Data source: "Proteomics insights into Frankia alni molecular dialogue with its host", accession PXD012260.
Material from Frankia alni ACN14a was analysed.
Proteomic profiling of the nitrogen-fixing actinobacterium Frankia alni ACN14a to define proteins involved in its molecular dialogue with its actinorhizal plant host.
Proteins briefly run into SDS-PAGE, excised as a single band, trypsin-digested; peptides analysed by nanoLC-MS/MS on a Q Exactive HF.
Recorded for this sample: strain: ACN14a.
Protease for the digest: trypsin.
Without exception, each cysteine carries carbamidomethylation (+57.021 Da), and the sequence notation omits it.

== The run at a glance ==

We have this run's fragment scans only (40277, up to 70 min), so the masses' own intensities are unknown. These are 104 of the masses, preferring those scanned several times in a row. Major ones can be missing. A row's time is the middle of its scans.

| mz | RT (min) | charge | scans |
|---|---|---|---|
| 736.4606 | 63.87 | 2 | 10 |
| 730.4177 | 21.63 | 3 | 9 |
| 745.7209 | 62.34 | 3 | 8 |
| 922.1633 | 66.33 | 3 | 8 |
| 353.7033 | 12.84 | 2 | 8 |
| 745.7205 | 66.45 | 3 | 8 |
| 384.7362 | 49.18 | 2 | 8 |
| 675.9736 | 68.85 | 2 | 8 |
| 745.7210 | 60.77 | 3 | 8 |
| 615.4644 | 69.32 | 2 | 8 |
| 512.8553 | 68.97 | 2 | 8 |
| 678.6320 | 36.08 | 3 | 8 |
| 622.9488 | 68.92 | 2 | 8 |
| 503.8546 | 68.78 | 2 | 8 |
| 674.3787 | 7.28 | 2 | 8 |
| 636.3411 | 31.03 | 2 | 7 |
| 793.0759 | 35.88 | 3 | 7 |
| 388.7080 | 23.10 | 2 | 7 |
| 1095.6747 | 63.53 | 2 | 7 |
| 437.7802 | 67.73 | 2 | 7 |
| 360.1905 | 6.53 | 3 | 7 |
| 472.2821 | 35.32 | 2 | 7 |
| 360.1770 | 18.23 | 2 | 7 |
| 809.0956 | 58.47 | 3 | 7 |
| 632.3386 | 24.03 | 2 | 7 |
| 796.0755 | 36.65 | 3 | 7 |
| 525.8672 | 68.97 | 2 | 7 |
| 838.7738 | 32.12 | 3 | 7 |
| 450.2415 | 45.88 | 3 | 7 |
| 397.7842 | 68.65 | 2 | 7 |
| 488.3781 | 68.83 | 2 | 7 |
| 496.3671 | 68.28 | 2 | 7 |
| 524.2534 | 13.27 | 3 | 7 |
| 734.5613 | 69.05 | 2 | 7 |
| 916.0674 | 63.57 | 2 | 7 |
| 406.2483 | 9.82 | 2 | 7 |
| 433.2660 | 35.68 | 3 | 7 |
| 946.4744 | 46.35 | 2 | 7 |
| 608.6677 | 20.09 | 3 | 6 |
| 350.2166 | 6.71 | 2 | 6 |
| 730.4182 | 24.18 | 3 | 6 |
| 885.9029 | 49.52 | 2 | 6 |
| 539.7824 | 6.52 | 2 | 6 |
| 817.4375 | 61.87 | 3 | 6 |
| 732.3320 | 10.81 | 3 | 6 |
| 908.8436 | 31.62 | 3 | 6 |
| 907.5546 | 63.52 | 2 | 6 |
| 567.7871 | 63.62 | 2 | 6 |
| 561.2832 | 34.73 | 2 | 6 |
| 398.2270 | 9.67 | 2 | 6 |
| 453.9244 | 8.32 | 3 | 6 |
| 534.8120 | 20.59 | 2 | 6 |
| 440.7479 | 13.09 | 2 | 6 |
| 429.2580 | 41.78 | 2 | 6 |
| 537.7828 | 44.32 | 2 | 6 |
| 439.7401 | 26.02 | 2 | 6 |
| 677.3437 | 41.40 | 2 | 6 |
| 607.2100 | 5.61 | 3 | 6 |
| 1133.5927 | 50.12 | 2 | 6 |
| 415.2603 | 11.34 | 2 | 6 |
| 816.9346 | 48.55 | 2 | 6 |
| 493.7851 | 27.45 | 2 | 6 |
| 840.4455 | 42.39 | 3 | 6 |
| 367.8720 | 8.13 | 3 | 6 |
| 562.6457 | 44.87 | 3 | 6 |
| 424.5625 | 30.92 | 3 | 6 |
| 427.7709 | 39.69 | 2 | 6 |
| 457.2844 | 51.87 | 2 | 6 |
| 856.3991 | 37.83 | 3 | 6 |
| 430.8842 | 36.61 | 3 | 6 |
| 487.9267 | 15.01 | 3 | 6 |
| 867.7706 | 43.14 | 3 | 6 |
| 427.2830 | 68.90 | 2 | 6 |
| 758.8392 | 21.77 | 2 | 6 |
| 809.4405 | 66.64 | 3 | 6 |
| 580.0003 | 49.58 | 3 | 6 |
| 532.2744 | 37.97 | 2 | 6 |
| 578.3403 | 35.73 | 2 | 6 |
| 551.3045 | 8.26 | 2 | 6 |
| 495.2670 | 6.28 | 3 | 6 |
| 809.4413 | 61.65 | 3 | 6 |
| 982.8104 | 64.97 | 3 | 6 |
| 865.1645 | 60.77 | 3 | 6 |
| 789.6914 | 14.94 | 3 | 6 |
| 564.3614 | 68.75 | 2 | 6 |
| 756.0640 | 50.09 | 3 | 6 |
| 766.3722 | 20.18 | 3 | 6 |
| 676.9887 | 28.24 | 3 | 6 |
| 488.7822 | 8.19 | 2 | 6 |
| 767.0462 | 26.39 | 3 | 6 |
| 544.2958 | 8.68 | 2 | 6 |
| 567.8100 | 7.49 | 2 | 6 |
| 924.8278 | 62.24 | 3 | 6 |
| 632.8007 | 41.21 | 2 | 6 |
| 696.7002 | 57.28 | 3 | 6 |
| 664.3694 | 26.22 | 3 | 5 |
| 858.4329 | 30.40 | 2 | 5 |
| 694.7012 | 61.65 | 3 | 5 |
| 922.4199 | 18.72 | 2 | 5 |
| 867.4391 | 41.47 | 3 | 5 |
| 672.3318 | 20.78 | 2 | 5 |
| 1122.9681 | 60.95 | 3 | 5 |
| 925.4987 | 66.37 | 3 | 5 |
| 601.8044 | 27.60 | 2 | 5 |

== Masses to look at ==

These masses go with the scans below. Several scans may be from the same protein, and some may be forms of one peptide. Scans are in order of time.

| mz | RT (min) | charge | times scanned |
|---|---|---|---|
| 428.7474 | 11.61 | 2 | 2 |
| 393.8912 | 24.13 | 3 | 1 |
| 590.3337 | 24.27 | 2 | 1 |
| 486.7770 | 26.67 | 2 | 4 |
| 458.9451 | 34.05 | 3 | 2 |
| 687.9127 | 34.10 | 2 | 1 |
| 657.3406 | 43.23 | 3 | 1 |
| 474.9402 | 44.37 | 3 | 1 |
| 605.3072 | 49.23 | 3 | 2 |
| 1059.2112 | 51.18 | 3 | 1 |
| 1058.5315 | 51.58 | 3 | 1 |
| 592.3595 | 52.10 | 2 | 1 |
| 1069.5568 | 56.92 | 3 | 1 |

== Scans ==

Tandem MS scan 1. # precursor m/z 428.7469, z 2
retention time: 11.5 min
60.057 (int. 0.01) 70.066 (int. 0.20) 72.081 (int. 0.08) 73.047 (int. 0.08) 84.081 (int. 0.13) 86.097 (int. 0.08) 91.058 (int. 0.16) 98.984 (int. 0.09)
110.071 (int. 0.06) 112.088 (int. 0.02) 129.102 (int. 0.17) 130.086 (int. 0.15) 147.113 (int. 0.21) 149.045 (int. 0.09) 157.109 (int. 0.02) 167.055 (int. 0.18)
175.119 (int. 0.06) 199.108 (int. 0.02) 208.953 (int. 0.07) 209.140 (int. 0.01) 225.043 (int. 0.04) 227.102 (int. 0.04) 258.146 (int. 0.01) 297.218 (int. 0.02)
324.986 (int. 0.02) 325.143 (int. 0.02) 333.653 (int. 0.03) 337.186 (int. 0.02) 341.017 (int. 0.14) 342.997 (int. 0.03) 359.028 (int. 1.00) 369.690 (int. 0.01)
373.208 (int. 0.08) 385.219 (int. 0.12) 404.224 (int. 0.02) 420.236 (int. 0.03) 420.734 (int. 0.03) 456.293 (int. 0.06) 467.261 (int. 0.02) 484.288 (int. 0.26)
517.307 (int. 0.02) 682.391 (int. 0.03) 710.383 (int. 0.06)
Interpreted peaks:
147.113: y1
373.208: y3
385.219: b3
484.288: b4
710.383: b6
129.102: y1-H2O
130.086: y1-NH3
258.146: y2-H2O
467.261: b4-NH3
456.293: a4
682.391: a6
420.236: p-NH3^2
70.066: imm(P)
72.081: imm(V)
84.081: imm(K-NH3)
112.088: imm(R-NH3)
420.734: p-NH3^2 iso1
Best hit: RVEVPEK - very likely, 95%

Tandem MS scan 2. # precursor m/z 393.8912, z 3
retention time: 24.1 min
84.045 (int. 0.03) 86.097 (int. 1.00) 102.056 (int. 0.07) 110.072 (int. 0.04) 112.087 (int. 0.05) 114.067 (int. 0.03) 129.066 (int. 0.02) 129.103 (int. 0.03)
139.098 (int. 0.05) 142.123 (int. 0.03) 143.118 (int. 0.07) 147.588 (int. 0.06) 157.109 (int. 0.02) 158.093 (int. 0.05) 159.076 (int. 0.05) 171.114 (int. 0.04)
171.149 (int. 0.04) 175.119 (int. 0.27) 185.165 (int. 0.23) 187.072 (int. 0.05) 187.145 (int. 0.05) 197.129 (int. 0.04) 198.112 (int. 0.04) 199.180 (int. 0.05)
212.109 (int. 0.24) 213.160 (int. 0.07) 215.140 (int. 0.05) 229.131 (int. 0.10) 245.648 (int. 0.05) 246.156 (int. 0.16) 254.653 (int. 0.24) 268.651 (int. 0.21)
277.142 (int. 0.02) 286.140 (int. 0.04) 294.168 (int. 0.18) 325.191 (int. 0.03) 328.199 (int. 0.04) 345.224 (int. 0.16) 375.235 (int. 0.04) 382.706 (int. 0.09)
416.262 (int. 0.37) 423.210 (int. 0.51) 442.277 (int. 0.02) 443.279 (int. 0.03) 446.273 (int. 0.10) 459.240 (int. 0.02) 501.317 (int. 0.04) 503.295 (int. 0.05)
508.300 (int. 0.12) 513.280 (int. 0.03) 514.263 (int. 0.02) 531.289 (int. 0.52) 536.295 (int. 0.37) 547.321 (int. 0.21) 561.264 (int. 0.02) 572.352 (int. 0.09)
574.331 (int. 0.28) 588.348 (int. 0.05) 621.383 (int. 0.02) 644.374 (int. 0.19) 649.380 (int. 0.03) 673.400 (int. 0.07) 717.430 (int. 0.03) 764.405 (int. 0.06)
Interpreted peaks:
175.119: y1
246.156: y2
345.224: y3
416.262: y4
531.289: y5
644.374: y6
294.168: b2
147.588: b2^2
423.210: b3
212.109: b3^2
536.295: b4
268.651: b4^2
649.380: b5
325.191: b5^2
764.405: b6
382.706: b6^2
157.109: y1-H2O
158.093: y1-NH3
229.131: y2-NH3
328.199: y3-NH3
513.280: y5-H2O
514.263: y5-NH3
277.142: b2-NH3
508.300: a4
621.383: a5
143.118: internal AV-CO
159.076: internal DA-CO
171.114: internal AV
187.072: internal DA
286.140: internal DAV
84.045: imm(E-H2O)
86.097: imm(L/I)
102.056: imm(E)
110.072: imm(H)
112.087: imm(R-NH3)
Best hit: RHELLDAVAR - near certain, 99%

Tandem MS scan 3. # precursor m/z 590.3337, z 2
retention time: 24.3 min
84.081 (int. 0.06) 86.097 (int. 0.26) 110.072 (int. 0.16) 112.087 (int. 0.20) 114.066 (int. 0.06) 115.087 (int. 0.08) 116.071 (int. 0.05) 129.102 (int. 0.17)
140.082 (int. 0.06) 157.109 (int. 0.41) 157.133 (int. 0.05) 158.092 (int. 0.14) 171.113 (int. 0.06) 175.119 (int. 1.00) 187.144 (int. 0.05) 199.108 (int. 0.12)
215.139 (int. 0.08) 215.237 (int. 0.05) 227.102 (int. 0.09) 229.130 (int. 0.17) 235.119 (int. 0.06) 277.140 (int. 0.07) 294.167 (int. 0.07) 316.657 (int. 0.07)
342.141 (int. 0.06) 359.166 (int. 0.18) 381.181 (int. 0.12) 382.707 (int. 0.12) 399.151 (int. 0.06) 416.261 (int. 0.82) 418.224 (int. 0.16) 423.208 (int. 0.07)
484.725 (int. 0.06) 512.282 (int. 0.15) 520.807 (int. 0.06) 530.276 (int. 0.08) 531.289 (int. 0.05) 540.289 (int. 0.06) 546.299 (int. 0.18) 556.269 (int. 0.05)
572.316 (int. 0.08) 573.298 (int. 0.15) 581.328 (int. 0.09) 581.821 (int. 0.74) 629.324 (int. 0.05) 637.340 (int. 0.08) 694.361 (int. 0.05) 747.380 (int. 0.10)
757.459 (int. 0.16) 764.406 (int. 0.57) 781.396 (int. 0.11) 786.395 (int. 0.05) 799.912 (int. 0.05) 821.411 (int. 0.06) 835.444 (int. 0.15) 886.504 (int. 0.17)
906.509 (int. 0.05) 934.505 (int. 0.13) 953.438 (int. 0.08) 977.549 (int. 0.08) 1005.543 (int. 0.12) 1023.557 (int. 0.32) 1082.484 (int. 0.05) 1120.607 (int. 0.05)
The same neutral mass as scan 2, at another charge and at about the same time. The peaks in common include that scan's b2, b3, b6, b6^2, y1, y4 and y5.
Interpreted peaks:
175.119: y1
416.261: y4
531.289: y5
757.459: y7
886.504: y8
1023.557: y9
512.282: y9^2
294.167: b2
423.208: b3
764.406: b6
382.707: b6^2
835.444: b7
418.224: b7^2
934.505: b8
1005.543: b9
157.109: y1-H2O
158.092: y1-NH3
229.130: y2-NH3
277.140: b2-NH3
747.380: b6-NH3
906.509: a8
977.549: a9
581.328: p-H2O^2
581.821: p-NH3^2
171.113: internal AV
86.097: imm(L/I)
110.072: imm(H)
112.087: imm(R-NH3)
Best hit: RHELLDAVAR - near certain, 99%

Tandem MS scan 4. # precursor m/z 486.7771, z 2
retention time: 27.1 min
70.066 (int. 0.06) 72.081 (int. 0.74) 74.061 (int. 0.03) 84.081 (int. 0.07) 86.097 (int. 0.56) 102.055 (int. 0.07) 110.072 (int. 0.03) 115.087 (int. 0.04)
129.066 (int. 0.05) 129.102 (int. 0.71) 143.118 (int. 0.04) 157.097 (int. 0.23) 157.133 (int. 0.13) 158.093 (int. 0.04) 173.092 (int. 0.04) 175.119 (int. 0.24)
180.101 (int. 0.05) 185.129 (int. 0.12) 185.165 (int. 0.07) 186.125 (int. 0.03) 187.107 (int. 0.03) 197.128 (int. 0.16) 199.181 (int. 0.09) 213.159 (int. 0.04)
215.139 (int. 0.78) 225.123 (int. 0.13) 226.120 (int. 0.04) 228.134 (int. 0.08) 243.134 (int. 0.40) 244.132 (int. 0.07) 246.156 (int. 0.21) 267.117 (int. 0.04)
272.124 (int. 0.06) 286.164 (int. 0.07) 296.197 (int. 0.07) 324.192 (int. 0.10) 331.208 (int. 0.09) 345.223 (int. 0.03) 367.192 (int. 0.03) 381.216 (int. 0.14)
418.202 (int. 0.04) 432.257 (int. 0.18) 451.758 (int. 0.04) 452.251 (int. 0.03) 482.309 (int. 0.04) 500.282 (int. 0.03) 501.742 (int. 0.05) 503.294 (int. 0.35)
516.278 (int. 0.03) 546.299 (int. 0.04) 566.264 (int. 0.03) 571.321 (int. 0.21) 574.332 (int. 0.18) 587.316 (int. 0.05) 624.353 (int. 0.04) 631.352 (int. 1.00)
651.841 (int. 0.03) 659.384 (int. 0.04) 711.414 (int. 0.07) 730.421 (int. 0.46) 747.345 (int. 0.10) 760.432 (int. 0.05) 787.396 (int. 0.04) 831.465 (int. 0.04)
Interpreted peaks:
175.119: y1
331.208: y3
432.257: y4
503.294: y5
574.332: y6
631.352: y7
730.421: y8
243.134: b2
158.093: y1-NH3
225.123: b2-H2O
324.192: b3-H2O
381.216: b4-H2O
452.251: b5-H2O
102.055: a1
215.139: a2
129.066: internal GA
173.092: internal AT
185.165: internal LV-CO
213.159: internal LV
226.120: internal AAT-H2O
228.134: internal VGA
244.132: internal AAT
72.081: imm(V)
74.061: imm(T)
86.097: imm(L/I)
Best hit: ELVGAATGVR - near certain, 99%
Another precursor seems to contribute: GVDGVEAATLKGDAR/3 at m/z 486.92, with b2 157.097, y2 246.156, b3 272.124, y4 418.202, y5 546.299, y6 659.384, y7 760.432, y8 831.465

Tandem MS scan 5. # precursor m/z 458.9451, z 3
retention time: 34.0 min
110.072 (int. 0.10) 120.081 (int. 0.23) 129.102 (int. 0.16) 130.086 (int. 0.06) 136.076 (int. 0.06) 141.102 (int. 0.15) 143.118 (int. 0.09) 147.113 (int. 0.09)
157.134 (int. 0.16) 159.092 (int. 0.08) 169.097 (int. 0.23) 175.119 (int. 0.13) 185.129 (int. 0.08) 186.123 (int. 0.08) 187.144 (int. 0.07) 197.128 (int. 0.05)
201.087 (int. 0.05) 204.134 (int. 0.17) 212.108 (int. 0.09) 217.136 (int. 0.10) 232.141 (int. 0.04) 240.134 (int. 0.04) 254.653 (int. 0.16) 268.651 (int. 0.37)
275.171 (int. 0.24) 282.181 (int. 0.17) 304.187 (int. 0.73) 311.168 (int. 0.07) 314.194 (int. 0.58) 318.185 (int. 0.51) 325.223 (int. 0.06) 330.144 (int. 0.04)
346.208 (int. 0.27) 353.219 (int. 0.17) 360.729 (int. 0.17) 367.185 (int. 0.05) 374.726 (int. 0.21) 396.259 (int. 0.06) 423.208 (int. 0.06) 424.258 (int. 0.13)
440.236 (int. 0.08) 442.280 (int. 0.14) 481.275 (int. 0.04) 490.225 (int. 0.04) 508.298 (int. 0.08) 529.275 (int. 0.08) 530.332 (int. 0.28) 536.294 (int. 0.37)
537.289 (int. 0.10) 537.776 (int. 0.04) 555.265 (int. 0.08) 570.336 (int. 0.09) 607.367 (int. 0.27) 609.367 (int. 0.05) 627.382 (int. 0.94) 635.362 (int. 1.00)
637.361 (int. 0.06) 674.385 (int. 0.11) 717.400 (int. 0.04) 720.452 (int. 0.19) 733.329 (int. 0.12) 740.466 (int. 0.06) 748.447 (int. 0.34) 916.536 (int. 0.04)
Interpreted peaks:
147.113: y1
204.134: y2
275.171: y3
346.208: y4
530.332: y6
627.382: y7
314.194: y7^2
740.466: y8
423.208: b3
212.108: b3^2
536.294: b4
268.651: b4^2
635.362: b5
318.185: b5^2
748.447: b6
374.726: b6^2
916.536: b8
129.102: y1-H2O
130.086: y1-NH3
186.123: y2-H2O
508.298: a4
607.367: a5
720.452: a6
141.102: internal PA-CO
157.134: internal AL-CO
169.097: internal PA
185.129: internal AL
282.181: internal LPA
353.219: internal PALA
424.258: internal PALAA
481.275: internal PALAAG
110.072: imm(H)
Best hit: HRELVLPALAAGK - near certain, 99%

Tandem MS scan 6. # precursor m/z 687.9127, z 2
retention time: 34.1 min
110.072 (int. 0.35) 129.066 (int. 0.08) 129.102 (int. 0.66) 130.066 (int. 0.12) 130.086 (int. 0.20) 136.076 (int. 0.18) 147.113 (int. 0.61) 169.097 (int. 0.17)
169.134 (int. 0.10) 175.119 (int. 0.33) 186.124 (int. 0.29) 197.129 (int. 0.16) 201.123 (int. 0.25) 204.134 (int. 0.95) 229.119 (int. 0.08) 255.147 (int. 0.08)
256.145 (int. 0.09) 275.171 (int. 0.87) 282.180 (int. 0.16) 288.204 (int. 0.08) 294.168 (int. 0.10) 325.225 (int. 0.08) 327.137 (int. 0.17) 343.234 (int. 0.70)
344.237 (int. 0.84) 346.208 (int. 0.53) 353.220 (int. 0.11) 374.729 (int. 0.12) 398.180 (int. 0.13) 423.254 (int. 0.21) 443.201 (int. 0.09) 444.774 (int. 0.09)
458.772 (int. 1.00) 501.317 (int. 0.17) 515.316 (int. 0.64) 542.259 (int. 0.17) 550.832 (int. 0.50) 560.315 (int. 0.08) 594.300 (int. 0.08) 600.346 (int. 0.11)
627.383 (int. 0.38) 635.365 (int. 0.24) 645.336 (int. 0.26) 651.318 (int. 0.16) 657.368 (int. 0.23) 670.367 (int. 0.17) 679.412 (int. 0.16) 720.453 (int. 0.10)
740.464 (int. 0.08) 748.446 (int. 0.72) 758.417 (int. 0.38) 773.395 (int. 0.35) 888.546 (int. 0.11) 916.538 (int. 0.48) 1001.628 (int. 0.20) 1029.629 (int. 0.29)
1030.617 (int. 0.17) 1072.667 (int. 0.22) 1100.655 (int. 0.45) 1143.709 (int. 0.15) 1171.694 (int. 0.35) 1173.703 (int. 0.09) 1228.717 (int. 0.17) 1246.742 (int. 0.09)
Same neutral mass as scan 5, at another charge and at about the same time. Shared peaks include that scan's b6^2, b8, y1, y2, y3, y4, y7 and y8.
Interpreted peaks:
147.113: y1
204.134: y2
275.171: y3
346.208: y4
627.383: y7
740.464: y8
294.168: b2
635.365: b5
748.446: b6
374.729: b6^2
423.254: b7^2
916.538: b8
458.772: b8^2
1029.629: b9
515.316: b9^2
1100.655: b10
550.832: b10^2
1171.694: b11
1228.717: b12
129.102: y1-H2O
130.086: y1-NH3
186.124: y2-H2O
720.453: a6
888.546: a8
1001.628: a9
1072.667: a10
129.066: internal AG
169.097: internal PA
282.180: internal LPA
353.220: internal PALA
110.072: imm(H)
Best hit: HRELVLPALAAGK - near certain, 99%

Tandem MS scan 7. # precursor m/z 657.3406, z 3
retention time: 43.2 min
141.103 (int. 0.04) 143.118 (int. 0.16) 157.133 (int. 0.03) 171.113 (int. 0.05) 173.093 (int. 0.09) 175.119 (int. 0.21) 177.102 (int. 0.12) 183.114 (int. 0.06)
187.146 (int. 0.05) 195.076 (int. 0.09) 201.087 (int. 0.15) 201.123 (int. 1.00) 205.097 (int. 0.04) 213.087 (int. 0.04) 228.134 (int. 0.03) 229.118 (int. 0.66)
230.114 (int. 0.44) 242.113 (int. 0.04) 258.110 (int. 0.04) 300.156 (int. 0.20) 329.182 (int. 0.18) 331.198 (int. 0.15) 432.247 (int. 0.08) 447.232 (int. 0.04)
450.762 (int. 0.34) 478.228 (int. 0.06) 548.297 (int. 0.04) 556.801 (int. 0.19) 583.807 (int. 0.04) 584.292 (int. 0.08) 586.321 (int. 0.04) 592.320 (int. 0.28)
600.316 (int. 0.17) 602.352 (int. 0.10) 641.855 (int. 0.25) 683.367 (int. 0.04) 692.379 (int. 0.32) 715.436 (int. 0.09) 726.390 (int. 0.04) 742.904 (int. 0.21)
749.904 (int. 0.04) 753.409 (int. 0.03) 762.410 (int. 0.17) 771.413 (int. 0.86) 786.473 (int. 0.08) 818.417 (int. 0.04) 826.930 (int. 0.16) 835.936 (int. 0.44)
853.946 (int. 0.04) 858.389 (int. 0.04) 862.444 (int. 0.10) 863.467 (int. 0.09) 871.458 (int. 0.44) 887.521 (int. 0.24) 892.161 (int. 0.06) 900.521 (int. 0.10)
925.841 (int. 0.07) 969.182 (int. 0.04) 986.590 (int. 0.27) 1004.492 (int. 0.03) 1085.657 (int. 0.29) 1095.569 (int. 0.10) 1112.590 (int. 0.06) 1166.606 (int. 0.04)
Interpreted peaks:
175.119: y1
900.521: y7
450.762: y7^2
1112.590: y9
556.801: y9^2
592.320: y10^2
641.855: y11^2
692.379: y12^2
742.904: y13^2
771.413: y14^2
835.936: y15^2
871.458: y16^2
229.118: b2
300.156: b3
1095.569: y9-NH3
1166.606: y10-NH3
583.807: y10-NH3^2
683.367: y12-H2O^2
762.410: y14-H2O^2
826.930: y15-H2O^2
862.444: y16-H2O^2
201.123: a2
143.118: internal VA-CO
171.113: internal VA
173.093: internal AE-CO
201.087: internal AE
213.087: internal PD
258.110: internal AEG
Best hit: DLAEGTTVAPDFTHALRR - near certain, 99%
Another precursor seems to contribute: TQVVTALGLTPSK/2 at m/z 657.89, with b2 230.114, b3 329.182, y3 331.198, y4 432.247, y6 602.352, y7 715.436, y8 786.473, y9 887.521, y10 986.590, y11 1085.657

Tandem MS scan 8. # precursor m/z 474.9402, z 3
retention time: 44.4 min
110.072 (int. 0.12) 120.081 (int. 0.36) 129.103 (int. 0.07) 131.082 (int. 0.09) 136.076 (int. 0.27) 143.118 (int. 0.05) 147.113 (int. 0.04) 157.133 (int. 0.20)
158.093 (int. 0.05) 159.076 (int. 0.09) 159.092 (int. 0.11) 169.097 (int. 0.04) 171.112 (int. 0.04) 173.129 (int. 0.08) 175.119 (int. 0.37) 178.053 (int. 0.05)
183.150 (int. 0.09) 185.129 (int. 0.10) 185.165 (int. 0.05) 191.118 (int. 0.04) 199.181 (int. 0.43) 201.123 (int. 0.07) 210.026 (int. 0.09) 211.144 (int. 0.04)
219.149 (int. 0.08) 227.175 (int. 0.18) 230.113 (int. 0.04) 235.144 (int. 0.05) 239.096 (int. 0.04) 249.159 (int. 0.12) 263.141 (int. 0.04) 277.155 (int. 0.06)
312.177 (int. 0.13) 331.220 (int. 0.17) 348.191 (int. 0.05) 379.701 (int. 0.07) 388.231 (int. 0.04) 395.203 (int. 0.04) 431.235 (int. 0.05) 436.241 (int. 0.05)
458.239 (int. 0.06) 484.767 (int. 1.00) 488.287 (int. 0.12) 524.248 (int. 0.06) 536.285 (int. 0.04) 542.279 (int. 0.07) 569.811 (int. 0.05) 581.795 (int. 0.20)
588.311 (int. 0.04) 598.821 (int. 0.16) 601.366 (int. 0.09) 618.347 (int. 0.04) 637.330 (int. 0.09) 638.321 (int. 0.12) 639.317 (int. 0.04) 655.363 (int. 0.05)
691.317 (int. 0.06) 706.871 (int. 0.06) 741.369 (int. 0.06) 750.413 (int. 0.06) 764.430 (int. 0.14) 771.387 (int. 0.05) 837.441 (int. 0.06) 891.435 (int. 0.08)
Interpreted peaks:
175.119: y1
331.220: y2
379.701: y7^2
436.241: y8^2
484.767: y9^2
542.279: y10^2
598.821: y11^2
655.363: y12^2
227.175: b2
158.093: y1-NH3
741.369: y7-NH3
199.181: a2
Best hit: LLLDPLGPTGDRR - near certain, 99%

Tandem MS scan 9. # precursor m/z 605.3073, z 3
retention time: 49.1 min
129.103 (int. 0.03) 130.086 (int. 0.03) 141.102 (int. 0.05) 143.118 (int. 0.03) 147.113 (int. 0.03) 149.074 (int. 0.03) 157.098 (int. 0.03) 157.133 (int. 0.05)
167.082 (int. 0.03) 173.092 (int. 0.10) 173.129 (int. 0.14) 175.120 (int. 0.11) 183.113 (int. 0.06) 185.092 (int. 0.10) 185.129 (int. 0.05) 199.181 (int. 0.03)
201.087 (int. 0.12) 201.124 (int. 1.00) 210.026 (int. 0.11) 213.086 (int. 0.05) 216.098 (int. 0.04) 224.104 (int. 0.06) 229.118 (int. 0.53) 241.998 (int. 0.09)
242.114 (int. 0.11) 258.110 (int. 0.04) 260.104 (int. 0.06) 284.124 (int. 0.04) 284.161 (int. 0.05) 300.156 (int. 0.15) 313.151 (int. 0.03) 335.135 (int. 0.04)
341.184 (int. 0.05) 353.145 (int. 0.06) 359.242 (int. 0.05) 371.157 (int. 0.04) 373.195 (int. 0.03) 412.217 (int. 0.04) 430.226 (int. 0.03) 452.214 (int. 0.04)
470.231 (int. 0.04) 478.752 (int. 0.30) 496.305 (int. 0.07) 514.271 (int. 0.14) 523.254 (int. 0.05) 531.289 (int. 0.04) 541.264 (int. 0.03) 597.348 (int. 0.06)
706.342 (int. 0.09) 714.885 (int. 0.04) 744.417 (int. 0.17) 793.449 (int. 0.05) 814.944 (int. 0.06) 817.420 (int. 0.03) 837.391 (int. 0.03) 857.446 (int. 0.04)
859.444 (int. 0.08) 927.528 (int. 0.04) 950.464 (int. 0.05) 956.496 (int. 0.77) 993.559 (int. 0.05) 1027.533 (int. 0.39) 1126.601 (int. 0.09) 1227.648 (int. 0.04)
Against scan 7, this peptide measures about 156.10 Da lighter. The peaks in common include that scan's b2, b3 and y1. Shifted by that mass, divided by the ion's charge: scan 7's y7 to 744.417 (y6 here), y9 to 956.496 (y8 here), y9^2 to 478.752 (y8^2 here), y10^2 to 514.271 (y9^2 here).
Interpreted peaks:
175.120: y1
359.242: y3
597.348: y5
744.417: y6
859.444: y7
430.226: y7^2
956.496: y8
478.752: y8^2
1027.533: y9
514.271: y9^2
1126.601: y10
1227.648: y11
229.118: b2
300.156: b3
201.124: a2
157.133: internal LA-CO
173.092: internal AE-CO
185.092: internal PD-CO
185.129: internal LA
201.087: internal AE
213.086: internal PD
258.110: internal AEG
284.124: internal APD
Best hit: DLAEGTTVAPDFTHALR - near certain, 99%

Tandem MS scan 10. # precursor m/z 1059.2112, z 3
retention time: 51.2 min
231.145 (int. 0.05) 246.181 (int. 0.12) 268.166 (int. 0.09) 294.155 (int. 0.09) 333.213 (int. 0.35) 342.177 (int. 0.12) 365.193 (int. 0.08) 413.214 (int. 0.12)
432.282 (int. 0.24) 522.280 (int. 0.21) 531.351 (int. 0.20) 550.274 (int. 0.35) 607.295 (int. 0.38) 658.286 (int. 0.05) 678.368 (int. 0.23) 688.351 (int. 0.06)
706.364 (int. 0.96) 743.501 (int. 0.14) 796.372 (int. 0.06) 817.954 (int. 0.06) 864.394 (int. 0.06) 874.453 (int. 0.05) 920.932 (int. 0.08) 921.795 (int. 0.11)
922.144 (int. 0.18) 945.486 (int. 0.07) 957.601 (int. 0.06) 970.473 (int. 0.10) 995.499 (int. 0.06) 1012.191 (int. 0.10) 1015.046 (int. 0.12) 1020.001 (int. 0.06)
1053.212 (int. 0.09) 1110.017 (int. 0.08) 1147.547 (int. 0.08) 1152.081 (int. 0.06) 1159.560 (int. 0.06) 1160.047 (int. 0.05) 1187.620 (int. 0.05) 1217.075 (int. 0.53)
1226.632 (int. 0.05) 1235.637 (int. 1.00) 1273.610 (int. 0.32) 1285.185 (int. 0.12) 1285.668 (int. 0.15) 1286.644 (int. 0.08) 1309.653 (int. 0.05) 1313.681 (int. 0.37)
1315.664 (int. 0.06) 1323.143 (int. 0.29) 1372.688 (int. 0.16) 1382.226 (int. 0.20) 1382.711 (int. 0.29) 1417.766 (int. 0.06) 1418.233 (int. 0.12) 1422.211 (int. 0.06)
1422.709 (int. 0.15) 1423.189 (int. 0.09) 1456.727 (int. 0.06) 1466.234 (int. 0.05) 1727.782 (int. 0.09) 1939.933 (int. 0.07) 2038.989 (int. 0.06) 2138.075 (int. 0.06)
Interpreted peaks:
246.181: y2
333.213: y3
432.282: y4
531.351: y5
743.501: y7
957.601: y9
1015.046: y19^2
1235.637: y24^2
1313.681: y26^2
342.177: b4
413.214: b5
550.274: b6
607.295: b7
706.364: b8
874.453: b10
945.486: b11
1147.547: b13
796.372: b17^2
1110.017: b23^2
1159.560: b24^2
1217.075: b25^2
1273.610: b26^2
1323.143: b27^2
1372.688: b28^2
1422.211: b29^2
1226.632: y24-H2O^2
688.351: b8-H2O
1456.727: b30-H2O^2
522.280: a6
678.368: a8
1053.212: p-H2O^3
268.166: internal VPA
294.155: internal HGV
365.193: internal AHGV
1422.709: b29^2 iso1
Best hit: AAAQAHGVPAASDSVEELAGRDDVDLVVVSVK - near certain, 99%

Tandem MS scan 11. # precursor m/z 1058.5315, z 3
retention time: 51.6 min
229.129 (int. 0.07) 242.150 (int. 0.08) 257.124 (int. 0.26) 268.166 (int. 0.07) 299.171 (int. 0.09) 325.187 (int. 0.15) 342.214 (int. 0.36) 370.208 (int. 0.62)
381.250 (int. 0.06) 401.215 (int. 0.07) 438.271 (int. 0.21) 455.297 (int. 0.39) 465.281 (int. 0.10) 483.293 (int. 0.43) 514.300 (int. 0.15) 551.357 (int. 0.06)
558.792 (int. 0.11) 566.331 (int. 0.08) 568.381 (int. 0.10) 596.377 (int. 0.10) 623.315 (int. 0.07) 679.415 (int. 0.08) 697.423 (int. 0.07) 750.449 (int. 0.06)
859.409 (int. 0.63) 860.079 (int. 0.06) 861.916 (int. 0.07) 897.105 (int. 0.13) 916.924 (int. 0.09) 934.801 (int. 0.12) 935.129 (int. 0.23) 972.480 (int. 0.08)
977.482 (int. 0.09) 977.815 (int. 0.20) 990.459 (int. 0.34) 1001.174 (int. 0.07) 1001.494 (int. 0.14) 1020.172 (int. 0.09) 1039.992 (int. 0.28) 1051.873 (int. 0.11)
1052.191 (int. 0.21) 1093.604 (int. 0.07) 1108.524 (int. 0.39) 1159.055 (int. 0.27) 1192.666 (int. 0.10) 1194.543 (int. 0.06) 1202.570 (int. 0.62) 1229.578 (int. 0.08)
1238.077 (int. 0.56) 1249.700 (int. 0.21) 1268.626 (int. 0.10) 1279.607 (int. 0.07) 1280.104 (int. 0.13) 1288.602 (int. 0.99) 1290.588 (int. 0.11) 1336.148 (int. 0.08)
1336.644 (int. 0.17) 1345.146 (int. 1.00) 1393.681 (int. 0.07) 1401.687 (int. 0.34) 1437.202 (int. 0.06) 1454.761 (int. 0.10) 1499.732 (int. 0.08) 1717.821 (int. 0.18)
Interpreted peaks: no ion series assigned
Best hit: none found
A peptide near this m/z would explain some peaks: LGAGAILTASTHVFDANTGEEYPRGEIPER/3 at m/z 1057.86, with b3 242.150, b4 299.171, b5 370.208, y3 401.215, b6 483.293, y4 514.300, b7 596.377, b8 697.423, b12 1093.604, b13 1192.666, b15 1454.761, y15 1717.821

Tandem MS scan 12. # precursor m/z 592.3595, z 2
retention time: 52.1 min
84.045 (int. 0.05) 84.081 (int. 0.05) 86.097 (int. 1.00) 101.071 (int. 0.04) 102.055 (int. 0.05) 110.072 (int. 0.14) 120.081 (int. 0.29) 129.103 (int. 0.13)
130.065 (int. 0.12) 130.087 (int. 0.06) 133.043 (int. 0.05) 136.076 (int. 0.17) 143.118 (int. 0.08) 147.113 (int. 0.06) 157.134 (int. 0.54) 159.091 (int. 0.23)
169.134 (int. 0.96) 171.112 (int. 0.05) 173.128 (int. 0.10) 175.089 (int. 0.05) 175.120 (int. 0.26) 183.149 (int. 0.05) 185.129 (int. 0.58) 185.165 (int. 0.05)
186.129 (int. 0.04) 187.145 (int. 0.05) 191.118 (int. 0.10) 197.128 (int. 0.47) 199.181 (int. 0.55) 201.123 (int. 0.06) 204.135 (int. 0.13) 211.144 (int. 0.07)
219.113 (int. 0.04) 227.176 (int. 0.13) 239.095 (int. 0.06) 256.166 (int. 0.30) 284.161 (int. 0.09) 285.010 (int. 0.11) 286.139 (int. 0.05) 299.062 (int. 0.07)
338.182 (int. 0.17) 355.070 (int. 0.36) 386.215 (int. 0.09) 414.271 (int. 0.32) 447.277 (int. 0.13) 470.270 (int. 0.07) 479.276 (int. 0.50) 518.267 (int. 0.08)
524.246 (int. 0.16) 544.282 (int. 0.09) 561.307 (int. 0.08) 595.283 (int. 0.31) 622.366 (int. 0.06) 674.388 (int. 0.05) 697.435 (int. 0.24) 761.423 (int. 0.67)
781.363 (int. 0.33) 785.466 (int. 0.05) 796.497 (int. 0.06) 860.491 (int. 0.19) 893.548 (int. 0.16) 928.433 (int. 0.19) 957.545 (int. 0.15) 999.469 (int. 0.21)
Interpreted peaks:
147.113: y1
204.135: y2
414.271: y4
561.307: y5
674.388: y6
761.423: y7
860.491: y8
957.545: y9
479.276: y9^2
227.176: b2
129.103: y1-H2O
130.087: y1-NH3
544.282: y5-NH3
796.497: y8-CH4SO
893.548: y9-CH4SO
447.277: y9-CH4SO^2
470.270: y9-H2O^2
199.181: a2
284.161: internal PVS
84.081: imm(K-NH3)
86.097: imm(L/I)
Best hit: LIPVSLM[Oxidation]PLGK - near certain, 99%
Another precursor seems to contribute: ALAFWAGEYR/2 at m/z 592.30, with y1 175.120, b2 185.129, b3 256.166, y2 338.182, y4 524.246, y5 595.283, y6 781.363, y7 928.433, y8 999.469

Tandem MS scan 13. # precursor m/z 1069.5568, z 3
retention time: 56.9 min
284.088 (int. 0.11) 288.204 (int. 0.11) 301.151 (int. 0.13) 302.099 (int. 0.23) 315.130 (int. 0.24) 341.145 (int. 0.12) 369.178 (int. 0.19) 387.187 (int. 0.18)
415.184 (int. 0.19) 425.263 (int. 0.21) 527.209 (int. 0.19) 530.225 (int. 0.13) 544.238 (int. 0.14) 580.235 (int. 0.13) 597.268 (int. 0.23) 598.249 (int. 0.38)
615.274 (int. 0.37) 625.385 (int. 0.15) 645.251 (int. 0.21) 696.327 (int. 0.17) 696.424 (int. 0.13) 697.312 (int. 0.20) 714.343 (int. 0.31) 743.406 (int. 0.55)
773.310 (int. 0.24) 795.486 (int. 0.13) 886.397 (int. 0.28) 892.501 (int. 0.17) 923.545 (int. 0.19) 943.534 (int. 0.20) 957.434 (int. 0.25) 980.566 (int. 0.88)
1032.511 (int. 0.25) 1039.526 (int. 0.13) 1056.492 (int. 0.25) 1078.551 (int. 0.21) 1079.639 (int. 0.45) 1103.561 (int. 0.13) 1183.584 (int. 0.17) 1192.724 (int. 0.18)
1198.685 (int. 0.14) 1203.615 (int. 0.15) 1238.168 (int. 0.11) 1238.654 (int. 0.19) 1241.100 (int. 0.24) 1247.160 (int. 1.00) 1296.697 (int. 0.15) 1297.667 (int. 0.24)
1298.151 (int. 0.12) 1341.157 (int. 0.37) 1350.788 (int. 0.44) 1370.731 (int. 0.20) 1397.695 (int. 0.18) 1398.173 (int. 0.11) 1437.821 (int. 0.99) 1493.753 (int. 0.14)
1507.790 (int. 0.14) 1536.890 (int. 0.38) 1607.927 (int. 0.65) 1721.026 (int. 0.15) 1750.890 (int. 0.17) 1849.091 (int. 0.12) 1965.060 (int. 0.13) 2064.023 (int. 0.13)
Interpreted peaks:
288.204: y2
425.263: y3
625.385: y5
696.424: y6
795.486: y7
923.545: y9
980.566: y10
1079.639: y11
1192.724: y12
1350.788: y14
1437.821: y15
1536.890: y16
1607.927: y17
1721.026: y18
1247.160: y25^2
1296.697: y26^2
315.130: b3
544.238: b6
615.274: b7
714.343: b8
1238.168: y25-H2O^2
1238.654: y25-NH3^2
527.209: b6-NH3
597.268: b7-H2O
598.249: b7-NH3
696.327: b8-H2O
697.312: b8-NH3
301.151: internal TGAA
Best hit: NAETGAAVPMTAEDQIAVSGTLVGGAVASIHLR - near certain, 99%
Another precursor seems to contribute: EGDIISIDCGAIVDGWHGDAAITVPVGEVSR/3 at m/z 1070.19, with b3 302.099, b4 415.184, y7 743.406, y12 1198.685, y14 1370.731, y15 1507.790, y17 1750.890

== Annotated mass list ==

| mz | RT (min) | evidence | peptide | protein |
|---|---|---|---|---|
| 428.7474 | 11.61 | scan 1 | RVEVPEK | Oxidoreductase (Q0RLE5) |
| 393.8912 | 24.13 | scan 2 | RHELLDAVAR | Oxidoreductase (Q0RLE5) |
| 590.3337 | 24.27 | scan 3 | RHELLDAVAR | Oxidoreductase (Q0RLE5) |
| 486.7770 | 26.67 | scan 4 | ELVGAATGVR | Oxidoreductase (Q0RLE5) |
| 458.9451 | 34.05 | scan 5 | HRELVLPALAAGK | Oxidoreductase (Q0RLE5) |
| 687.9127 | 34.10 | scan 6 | HRELVLPALAAGK | Oxidoreductase (Q0RLE5) |
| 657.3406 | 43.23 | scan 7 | DLAEGTTVAPDFTHALRR | Oxidoreductase (Q0RLE5) |
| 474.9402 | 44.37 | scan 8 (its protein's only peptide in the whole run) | LLLDPLGPTGDRR | Kinase (Q0RJJ5) (rests on one peptide) |
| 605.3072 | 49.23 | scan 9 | DLAEGTTVAPDFTHALR | Oxidoreductase (Q0RLE5) |
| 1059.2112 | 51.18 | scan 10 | AAAQAHGVPAASDSVEELAGRDDVDLVVVSVK | Oxidoreductase (Q0RLE5) |
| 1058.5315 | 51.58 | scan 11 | no label | - |
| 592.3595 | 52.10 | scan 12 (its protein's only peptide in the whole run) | LIPVSLM[Oxidation]PLGK | Inner membrane component domain-containing protein (Q0RSK8) (rests on one peptide) |
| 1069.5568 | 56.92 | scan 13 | NAETGAAVPMTAEDQIAVSGTLVGGAVASIHLR | Oxidoreductase (Q0RLE5) |

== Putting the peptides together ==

- Scans 1, 2, 3, 4, 5, 6, 7, 9, 10 and 13: 8 peptides of Oxidoreductase (FRAAL3015, Q0RLE5). These scans cover residues 62-93, 97-109, 126-135, 230-262, 340-366 and 373-379 of its 379 residues.